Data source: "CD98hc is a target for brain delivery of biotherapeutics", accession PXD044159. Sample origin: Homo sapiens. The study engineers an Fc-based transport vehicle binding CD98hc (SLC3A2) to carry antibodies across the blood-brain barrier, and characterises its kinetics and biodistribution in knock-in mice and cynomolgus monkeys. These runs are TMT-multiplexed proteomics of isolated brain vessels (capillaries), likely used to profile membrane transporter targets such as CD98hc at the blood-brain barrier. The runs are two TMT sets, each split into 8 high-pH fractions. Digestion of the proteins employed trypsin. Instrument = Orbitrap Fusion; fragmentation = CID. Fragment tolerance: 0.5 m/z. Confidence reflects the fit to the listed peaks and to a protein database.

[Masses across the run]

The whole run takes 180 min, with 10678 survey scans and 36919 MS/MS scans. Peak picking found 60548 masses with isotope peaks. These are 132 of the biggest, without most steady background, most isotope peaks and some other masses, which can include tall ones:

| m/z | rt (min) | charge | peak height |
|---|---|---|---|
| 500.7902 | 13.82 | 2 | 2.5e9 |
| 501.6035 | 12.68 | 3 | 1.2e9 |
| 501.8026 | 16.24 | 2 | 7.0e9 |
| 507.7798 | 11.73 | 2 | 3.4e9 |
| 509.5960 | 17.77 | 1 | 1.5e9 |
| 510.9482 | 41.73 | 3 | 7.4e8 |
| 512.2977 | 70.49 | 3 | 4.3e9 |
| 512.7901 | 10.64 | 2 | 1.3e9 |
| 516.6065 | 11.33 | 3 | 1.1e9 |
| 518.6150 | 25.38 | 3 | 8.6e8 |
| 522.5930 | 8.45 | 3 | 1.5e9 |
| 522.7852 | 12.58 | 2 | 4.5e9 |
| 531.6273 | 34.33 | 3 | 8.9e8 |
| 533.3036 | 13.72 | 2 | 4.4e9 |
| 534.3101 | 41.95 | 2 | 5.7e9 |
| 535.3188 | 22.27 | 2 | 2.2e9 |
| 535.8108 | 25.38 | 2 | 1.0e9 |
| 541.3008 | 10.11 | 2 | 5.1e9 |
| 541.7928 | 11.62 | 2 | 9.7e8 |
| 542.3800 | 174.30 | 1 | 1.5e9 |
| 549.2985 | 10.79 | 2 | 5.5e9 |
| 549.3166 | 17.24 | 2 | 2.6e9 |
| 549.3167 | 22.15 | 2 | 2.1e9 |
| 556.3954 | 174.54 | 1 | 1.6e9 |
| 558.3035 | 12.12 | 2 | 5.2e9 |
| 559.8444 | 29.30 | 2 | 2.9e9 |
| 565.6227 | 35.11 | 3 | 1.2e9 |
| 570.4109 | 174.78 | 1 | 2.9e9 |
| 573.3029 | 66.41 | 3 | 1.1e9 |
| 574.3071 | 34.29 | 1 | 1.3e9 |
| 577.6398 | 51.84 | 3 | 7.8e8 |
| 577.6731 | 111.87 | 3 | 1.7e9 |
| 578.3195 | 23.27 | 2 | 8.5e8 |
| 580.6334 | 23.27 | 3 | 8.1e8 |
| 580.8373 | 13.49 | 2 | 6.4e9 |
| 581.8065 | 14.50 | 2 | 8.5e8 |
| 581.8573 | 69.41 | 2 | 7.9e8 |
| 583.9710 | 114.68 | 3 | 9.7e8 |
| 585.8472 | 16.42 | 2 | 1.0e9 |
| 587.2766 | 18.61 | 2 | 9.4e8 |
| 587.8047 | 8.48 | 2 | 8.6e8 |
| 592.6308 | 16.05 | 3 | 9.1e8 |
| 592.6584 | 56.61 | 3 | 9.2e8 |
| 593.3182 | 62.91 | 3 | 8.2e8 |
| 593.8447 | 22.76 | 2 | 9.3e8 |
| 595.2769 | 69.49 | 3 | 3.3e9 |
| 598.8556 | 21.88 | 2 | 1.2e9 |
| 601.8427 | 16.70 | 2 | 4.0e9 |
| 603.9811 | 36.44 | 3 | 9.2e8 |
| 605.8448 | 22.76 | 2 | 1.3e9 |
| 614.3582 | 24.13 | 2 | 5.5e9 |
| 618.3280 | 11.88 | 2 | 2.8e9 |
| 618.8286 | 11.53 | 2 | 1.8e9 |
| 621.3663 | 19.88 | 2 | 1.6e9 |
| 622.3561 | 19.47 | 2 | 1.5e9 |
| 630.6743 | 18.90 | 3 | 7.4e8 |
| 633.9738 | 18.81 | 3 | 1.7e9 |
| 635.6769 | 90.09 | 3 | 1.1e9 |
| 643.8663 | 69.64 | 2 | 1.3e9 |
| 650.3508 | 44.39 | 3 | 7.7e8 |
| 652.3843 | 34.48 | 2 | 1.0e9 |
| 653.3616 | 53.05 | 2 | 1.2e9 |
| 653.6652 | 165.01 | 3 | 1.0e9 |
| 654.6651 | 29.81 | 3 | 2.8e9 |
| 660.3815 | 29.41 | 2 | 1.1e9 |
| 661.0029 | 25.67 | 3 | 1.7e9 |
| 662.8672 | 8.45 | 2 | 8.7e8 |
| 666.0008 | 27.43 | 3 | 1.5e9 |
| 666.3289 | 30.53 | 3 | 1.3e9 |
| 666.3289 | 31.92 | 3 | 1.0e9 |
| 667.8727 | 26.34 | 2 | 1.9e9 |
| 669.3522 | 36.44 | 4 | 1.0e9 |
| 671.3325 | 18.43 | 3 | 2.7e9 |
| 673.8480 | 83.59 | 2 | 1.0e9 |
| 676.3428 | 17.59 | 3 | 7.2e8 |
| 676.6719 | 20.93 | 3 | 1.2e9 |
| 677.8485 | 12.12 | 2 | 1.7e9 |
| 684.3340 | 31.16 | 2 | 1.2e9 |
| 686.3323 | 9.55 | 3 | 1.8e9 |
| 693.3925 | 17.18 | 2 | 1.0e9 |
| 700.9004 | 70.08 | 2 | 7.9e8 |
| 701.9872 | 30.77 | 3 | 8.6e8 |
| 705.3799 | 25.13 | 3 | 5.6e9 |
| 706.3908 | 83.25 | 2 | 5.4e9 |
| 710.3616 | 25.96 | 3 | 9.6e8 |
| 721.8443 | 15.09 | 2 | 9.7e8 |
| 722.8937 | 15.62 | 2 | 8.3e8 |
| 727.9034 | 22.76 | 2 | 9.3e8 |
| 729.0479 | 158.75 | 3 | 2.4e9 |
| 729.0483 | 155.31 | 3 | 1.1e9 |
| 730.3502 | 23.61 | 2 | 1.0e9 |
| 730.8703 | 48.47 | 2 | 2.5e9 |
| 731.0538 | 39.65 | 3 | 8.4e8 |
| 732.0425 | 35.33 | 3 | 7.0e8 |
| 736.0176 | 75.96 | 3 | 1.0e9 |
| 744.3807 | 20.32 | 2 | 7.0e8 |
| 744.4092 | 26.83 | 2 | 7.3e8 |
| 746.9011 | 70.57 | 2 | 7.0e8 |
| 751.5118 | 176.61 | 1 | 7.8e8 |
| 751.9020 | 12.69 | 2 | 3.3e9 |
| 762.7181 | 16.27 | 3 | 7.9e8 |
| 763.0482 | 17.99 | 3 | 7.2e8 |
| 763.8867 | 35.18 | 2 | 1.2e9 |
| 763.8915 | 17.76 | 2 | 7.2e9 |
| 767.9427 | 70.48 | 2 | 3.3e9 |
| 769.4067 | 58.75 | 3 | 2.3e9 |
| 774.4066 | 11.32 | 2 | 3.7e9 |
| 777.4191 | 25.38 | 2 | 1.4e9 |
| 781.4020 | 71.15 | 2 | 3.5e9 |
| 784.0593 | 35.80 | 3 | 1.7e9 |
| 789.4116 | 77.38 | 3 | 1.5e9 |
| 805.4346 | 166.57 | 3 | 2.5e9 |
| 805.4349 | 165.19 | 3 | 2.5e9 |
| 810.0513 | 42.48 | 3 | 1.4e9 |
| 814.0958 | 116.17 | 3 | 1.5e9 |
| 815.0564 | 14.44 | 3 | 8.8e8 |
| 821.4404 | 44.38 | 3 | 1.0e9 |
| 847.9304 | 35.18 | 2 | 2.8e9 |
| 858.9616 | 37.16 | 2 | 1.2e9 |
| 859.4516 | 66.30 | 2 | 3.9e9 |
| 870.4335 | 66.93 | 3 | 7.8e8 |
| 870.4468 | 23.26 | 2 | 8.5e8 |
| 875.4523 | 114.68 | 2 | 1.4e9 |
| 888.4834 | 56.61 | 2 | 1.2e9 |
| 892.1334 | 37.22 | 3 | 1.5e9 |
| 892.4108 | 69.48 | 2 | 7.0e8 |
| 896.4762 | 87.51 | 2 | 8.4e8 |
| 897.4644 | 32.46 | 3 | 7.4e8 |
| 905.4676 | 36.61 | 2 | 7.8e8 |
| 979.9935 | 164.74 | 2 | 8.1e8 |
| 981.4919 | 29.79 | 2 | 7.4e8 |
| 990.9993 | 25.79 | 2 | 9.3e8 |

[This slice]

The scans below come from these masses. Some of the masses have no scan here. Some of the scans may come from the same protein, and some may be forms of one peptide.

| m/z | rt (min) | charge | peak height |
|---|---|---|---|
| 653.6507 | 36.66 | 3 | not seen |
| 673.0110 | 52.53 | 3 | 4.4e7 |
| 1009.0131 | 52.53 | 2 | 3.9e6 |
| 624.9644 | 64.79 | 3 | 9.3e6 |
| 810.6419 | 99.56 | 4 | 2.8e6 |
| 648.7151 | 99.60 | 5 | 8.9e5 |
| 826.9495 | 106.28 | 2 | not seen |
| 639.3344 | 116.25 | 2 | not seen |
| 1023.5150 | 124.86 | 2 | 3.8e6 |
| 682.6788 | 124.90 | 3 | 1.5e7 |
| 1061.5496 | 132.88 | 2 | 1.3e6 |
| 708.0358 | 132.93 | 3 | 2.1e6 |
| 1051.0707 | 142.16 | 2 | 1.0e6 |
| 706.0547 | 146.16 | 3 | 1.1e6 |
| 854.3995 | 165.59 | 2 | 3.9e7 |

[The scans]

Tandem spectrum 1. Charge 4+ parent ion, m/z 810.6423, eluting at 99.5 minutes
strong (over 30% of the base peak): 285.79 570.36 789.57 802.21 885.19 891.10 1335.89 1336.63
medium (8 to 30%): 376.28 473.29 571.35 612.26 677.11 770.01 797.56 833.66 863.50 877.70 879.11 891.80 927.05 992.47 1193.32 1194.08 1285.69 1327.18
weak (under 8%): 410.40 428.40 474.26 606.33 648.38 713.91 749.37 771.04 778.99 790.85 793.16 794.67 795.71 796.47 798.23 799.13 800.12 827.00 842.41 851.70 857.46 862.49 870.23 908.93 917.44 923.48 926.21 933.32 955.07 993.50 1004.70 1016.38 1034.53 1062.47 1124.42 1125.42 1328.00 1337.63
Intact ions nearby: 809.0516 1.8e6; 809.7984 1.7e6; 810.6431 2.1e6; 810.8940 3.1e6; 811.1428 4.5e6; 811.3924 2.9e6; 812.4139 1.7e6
Interpretation: GSHHPDYTALSSGDLGGQAGVDFDPSTPPK[TMT6plex]
Confidence in the match: 99%
From: Leucine zipper putative tumor suppressor 1 (LZTS1, Q9Y250)
Peak annotations: y1 (376.28) | y2 (473.29) | y3 (570.36) | y3 2+ (285.79) | y6 2+ (428.40) | b15 2+ (770.01) | b17 2+ (827.00) | b18 2+ (891.10) | b20 2+ (955.07) | b21 2+ (1004.70) | b24 2+ (1193.32) | b27 2+ (1335.89) | b16-H2O 2+ (789.57) | y2 M+1 (474.26) | y3 M+1 (571.35)

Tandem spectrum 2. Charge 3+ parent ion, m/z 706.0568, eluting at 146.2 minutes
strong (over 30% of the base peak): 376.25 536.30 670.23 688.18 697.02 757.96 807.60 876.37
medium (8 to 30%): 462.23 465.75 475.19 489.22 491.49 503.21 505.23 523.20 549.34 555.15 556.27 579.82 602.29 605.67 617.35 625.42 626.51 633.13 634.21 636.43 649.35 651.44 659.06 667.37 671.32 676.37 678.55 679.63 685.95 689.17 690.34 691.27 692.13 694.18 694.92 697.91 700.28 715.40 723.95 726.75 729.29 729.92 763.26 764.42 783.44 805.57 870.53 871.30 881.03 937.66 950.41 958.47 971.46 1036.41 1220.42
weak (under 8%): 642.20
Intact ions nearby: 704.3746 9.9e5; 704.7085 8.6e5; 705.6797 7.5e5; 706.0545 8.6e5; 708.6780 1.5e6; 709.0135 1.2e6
Interpretation: IELFVGGELIDPADDRK[TMT6plex]
Confidence in the match: 99%
From: Ubiquitin carboxyl-terminal hydrolase 9X (USP9X, Q93008)
Peak annotations: y1 (376.25) | y8 2+ (579.82) | y9 2+ (636.43) | y11 2+ (729.29) | y12 2+ (757.96) | y13 2+ (807.60) | y14 2+ (881.03) | y15 2+ (937.66) | b4 (503.21) | b5 (602.29) | b9 (958.47) | b10 2+ (536.30) | b12 2+ (642.20) | prec-H2O 3+ (700.28)

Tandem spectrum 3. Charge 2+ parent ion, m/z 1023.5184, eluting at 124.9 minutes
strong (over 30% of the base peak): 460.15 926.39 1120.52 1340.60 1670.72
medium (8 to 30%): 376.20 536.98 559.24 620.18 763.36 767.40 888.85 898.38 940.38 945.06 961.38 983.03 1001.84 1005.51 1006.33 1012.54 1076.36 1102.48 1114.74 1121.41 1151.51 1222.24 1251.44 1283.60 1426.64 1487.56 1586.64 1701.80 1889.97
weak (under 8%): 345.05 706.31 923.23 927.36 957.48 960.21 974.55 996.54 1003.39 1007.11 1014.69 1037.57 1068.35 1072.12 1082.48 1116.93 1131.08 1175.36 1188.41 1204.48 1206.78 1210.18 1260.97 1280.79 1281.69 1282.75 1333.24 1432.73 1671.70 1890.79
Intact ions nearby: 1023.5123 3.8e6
Interpretation: [TMT6plex]-DDVFGYPQQFEDK[TMT6plex]
Confidence in the match: 99%
From: Ubiquitin carboxyl-terminal hydrolase 9X (USP9X, Q93008)
Peak annotations: y1 (376.20) | y3 (620.18) | y4 (767.40) | y7 (1120.52) | y8 (1283.60) | y9 (1340.60) | y10 (1487.56) | y11 (1586.64) | y12 (1701.80) | b1 (345.05) | b2 (460.15) | b3 (559.24) | b4 (706.31) | b5 (763.36) | b6 (926.39) | b8 (1151.51) | b10 (1426.64) | b12 (1670.72) | y7-H2O (1102.48) | a6 (898.38) | y6-H2O or b7-H2O (1005.51) | prec-H2O 2+ (1014.69) | b6 M+1 (927.36) | y7 M+1 (1121.41) | b12 M+1 (1671.70)

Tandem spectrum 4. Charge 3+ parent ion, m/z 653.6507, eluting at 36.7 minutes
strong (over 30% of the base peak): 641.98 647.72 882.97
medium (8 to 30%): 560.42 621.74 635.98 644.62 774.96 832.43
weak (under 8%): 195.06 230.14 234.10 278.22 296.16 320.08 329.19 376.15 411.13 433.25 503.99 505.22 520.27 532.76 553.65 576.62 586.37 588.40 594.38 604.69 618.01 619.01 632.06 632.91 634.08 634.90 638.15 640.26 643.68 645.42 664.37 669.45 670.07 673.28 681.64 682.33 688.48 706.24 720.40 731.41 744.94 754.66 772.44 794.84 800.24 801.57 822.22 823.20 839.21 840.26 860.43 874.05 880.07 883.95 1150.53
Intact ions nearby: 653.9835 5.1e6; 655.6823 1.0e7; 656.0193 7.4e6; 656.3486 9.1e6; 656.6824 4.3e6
Interpretation: GHTDSVQDISFDHSGK[TMT6plex]
Confidence in the match: 99%
From: Platelet-activating factor acetylhydrolase IB subunit beta (PAFAH1B1, P43034)
Peak annotations: y1 (376.15) | y2 (433.25) | y3 (520.27) | y4 2+ (329.19) | y8 2+ (560.42) | y9 2+ (618.01) | y10 2+ (682.33) | y11 2+ (731.41) | y12 2+ (774.96) | y13 2+ (832.43) | y14 2+ (882.97) | b2 (195.06) | b3 (296.16) | b8 (840.26) | b13 2+ (720.40) | y14-H2O 2+ (874.05) | prec-H2O 3+ (647.72)

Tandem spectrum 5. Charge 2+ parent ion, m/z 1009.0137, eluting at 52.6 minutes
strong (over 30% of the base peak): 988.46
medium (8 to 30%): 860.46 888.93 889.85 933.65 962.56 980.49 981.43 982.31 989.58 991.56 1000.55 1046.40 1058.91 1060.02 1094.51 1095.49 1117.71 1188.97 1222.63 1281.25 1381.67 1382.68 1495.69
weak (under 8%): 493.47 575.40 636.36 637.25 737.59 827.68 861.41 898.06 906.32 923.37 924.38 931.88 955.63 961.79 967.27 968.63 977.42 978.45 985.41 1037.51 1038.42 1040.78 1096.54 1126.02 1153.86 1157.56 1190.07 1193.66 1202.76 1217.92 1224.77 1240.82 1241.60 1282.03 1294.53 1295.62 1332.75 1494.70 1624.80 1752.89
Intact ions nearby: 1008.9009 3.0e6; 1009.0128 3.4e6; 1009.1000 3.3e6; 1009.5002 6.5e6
Interpretation: HGAGAEISTVNPEQYSK[TMT6plex]
Confidence in the match: 90%
From: Phosphatidylinositol 5-phosphate 4-kinase type-2 alpha (PIP4K2A, P48426) (or a close relative)
Peak annotations: y6 (980.49) | y7 (1094.51) | y8 (1193.66) | y9 (1294.53) | y10 (1381.67) | y11 (1494.70) | b7 (636.36) | b10 (923.37) | b11 (1037.51) | y6-H2O (962.56) | b16-NH3 (1624.80)

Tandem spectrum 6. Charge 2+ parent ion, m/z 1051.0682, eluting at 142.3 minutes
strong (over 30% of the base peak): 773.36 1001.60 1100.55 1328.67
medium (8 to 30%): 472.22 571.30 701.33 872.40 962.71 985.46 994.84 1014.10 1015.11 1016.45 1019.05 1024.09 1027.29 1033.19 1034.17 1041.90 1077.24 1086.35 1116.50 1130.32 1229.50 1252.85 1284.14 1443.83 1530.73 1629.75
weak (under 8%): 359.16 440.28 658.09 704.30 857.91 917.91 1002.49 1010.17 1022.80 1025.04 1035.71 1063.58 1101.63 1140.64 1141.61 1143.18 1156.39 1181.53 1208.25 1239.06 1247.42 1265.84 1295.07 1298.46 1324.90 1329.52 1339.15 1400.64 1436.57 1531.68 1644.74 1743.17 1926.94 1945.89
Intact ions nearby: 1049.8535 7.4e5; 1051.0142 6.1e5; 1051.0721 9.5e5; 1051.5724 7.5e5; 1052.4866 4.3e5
Interpretation: [TMT6plex]-EIVSDVIDGNEQLSVVR
Confidence in the match: 99%
From: Echinoderm microtubule-associated protein-like 3 (EML3, Q32P44)
Peak annotations: y6 (701.33) | y9 (1001.60) | y10 (1116.50) | y11 (1229.50) | y12 (1328.67) | y13 (1443.83) | y14 (1530.73) | y15 (1629.75) | b1 (359.16) | b2 (472.22) | b3 (571.30) | b5 (773.36) | b6 (872.40) | b7 (985.46) | b8 (1100.55) | b11 (1400.64) | b16 (1926.94) | prec-H2O 2+ (1041.90) | y9 M+1 (1002.49) | b8 M+1 (1101.63) | y12 M+1 (1329.52) | y14 M+1 (1531.68)

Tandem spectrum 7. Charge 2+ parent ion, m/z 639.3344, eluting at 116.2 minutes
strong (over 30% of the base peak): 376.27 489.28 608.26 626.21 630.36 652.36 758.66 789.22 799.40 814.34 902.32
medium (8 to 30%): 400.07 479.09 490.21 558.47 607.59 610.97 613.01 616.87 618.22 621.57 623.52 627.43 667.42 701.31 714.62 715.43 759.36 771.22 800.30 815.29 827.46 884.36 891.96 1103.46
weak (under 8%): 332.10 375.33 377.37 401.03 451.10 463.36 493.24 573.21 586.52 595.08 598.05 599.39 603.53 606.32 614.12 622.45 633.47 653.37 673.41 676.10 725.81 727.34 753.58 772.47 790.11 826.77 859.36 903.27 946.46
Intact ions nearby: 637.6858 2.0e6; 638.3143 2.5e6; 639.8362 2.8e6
Interpretation: SEDFFYIK[TMT6plex]
Confidence in the match: 98%
From: Leucine zipper putative tumor suppressor 1 (LZTS1, Q9Y250)
Peak annotations: y1 (376.27) | y2 (489.28) | y3 (652.36) | y4 (799.40) | y5 (946.46) | b3 (332.10) | b4 (479.09) | b5 (626.21) | b6 (789.22) | b7 (902.32) | b5-H2O (608.26) | b6-H2O (771.22) | b7-H2O (884.36) | a4 (451.10) | prec-H2O 2+ (630.36) | y1 M+1 (377.37) | y2 M+1 (490.21) | y3 M+1 (653.37) | b6 M+1 (790.11) | y4 M+1 (800.30) | b7 M+1 (903.27)

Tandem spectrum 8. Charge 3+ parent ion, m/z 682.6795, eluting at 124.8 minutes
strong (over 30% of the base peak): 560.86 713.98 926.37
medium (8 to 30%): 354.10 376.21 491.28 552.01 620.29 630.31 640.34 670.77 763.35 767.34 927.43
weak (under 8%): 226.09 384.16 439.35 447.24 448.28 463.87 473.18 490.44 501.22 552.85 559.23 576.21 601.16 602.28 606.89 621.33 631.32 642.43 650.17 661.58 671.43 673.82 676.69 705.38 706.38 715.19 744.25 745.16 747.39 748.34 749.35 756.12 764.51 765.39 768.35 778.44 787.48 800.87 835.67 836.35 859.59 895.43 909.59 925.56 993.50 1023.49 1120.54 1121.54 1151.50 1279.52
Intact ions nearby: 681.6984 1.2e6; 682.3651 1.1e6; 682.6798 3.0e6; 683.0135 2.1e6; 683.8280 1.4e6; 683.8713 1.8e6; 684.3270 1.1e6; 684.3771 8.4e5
Same neutral mass as scan 3, at another charge and at about the same time. Recurring here: scan 3's b4, b5, b6, b8, y1, y3, y4 and y7.
Interpretation: [TMT6plex]-DDVFGYPQQFEDK[TMT6plex]
Confidence in the match: 99%
From: Ubiquitin carboxyl-terminal hydrolase 9X (USP9X, Q93008)
Peak annotations: y1 (376.21) | y2 (491.28) | y3 (620.29) | y4 (767.34) | y5 (895.43) | y5 2+ (448.28) | y7 (1120.54) | y7 2+ (560.86) | y8 2+ (642.43) | y9 2+ (670.77) | b3 (559.23) | b4 (706.38) | b4 2+ (354.10) | b5 (763.35) | b6 (926.37) | b6 2+ (463.87) | b8 (1151.50) | b8 2+ (576.21) | b9 (1279.52) | b9 2+ (640.34) | b10 2+ (713.98) | b11 2+ (778.44) | y2-H2O (473.18) | y3-H2O (602.28) | y4-H2O (749.35) | y7-H2O 2+ (552.01) | y3 M+1 (621.33) | b5 M+1 (764.51) | y4 M+1 (768.35) | b6 M+1 (927.43) | y7 M+1 (1121.54)

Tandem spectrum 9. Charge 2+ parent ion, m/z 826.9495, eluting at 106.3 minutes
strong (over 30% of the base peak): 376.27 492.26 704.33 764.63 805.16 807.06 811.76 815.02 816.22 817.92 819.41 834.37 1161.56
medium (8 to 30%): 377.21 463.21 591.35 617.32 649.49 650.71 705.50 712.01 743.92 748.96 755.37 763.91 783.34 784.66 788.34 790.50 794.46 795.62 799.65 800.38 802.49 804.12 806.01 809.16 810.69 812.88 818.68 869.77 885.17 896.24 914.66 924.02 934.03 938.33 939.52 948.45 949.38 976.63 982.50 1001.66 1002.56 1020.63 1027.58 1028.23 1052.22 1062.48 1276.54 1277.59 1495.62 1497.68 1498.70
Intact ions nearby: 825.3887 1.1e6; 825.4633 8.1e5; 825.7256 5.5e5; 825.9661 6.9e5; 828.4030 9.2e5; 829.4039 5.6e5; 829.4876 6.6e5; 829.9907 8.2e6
Interpretation: [TMT6plex]-FDVLDENQSK[TMT6plex]
Confidence in the match: 99%
From: E3 ubiquitin-protein ligase TRAF7 (TRAF7, Q6Q0C0)
Peak annotations: y1 (376.27) | y2 (463.21) | y5 (834.37) | y6 (949.38) | y8 (1161.56) | y9 (1276.54) | b1 (377.21) | b2 (492.26) | b4 (704.33) | b5 (819.41) | b6 (948.45) | b9 (1277.59) | y3 or b3 (591.35) | y7 or b7 (1062.48) | prec-H2O 2+ (817.92)

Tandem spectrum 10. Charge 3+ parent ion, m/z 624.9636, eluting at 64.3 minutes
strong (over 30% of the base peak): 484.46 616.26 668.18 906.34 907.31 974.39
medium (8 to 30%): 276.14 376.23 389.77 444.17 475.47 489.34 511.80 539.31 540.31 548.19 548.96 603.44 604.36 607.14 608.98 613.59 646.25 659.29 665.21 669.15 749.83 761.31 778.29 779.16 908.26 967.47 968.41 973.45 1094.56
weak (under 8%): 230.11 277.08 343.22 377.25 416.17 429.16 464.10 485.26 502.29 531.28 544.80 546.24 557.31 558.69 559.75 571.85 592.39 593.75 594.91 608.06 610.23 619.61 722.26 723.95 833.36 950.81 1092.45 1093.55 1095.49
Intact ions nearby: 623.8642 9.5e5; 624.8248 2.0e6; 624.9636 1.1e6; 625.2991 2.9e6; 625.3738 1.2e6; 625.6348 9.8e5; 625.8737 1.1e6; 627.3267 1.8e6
Interpretation: HC[Carbamidomethyl]FYGLQPDSEYK[TMT6plex]
Confidence in the match: 99%
From: Collagen alpha-1(XIV) chain (COL14A1, Q05707)
Peak annotations: y1 (376.23) | y2 (539.31) | y6 (967.47) | y6 2+ (484.46) | y7 2+ (548.19) | b5 (665.21) | b6 (778.29) | b6 2+ (389.77) | b7 (906.34) | b8 2+ (502.29) | b9 2+ (559.75) | b10 2+ (603.44) | b11 2+ or y3 (668.18) | y1 M+1 (377.25) | y2 M+1 (540.31)

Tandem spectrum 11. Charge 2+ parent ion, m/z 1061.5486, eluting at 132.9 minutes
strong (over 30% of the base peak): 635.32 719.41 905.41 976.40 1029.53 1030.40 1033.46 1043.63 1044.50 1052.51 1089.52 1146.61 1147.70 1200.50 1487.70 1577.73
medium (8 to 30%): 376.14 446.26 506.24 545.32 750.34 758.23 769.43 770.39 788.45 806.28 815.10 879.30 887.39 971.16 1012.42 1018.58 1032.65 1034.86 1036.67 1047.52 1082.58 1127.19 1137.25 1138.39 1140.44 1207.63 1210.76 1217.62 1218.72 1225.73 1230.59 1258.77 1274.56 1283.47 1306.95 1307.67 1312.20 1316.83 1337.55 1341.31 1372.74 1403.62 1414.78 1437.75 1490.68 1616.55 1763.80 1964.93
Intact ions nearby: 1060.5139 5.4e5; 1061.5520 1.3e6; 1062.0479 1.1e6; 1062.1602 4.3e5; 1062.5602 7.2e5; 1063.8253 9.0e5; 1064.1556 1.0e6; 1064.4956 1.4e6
Interpretation: [TMT6plex]-ESVSSSVQLPEDELFAR
Confidence in the match: 99%
From: Ubiquitin carboxyl-terminal hydrolase 9X (USP9X, Q93008)
Peak annotations: y4 (506.24) | y5 (635.32) | y6 (750.34) | y7 (879.30) | y8 (976.40) | y9 (1089.52) | y10 (1217.62) | y12 (1403.62) | y13 (1490.68) | y14 (1577.73) | y16 (1763.80) | b2 (446.26) | b3 (545.32) | b5 (719.41) | b6 (806.28) | b7 (905.41) | b8 (1033.46) | b9 (1146.61) | b11 (1372.74) | b12 (1487.70) | y3-NH3 (376.14) | y10-NH3 (1200.50) | b6-H2O (788.45) | b7-H2O (887.39) | prec-H2O 2+ (1052.51) | b9 M+1 (1147.70) | y10 M+1 (1218.72)

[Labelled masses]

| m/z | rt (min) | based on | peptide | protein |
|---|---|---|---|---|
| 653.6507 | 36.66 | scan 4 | GHTDSVQDISFDHSGK[TMT6plex] | PAFAH1B1 |
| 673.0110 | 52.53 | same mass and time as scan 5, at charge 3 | HGAGAEISTVNPEQYSK[TMT6plex] | PIP4K2A (or a close relative) |
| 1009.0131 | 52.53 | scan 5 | HGAGAEISTVNPEQYSK[TMT6plex] | PIP4K2A (or a close relative) |
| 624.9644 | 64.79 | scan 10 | HC[Carbamidomethyl]FYGLQPDSEYK[TMT6plex] | COL14A1 |
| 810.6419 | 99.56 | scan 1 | GSHHPDYTALSSGDLGGQAGVDFDPSTPPK[TMT6plex] | LZTS1 |
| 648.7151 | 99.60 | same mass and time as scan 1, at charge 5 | GSHHPDYTALSSGDLGGQAGVDFDPSTPPK[TMT6plex] | LZTS1 |
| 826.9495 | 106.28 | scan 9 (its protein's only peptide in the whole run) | [TMT6plex]-FDVLDENQSK[TMT6plex] | TRAF7 (rests on one peptide) |
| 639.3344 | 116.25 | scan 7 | SEDFFYIK[TMT6plex] | LZTS1 |
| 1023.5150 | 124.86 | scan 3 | [TMT6plex]-DDVFGYPQQFEDK[TMT6plex] | USP9X |
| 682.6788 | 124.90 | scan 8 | [TMT6plex]-DDVFGYPQQFEDK[TMT6plex] | USP9X |
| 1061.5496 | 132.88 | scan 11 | [TMT6plex]-ESVSSSVQLPEDELFAR | USP9X |
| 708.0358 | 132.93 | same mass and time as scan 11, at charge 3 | [TMT6plex]-ESVSSSVQLPEDELFAR | USP9X |
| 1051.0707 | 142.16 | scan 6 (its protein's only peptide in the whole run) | [TMT6plex]-EIVSDVIDGNEQLSVVR | EML3 (rests on one peptide) |
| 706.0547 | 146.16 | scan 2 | IELFVGGELIDPADDRK[TMT6plex] | USP9X |
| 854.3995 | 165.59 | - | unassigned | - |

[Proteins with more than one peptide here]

- Scans 1 and 7: 2 peptides of Leucine zipper putative tumor suppressor 1 (LZTS1, Q9Y250). These scans cover residues 62-69 and 76-105 of its 596 residues.
- Scans 2, 3, 8 and 11: 3 peptides of Ubiquitin carboxyl-terminal hydrolase 9X (USP9X, Q93008). These scans cover residues 194-210, 932-948 and 1615-1627 of its 2554 residues.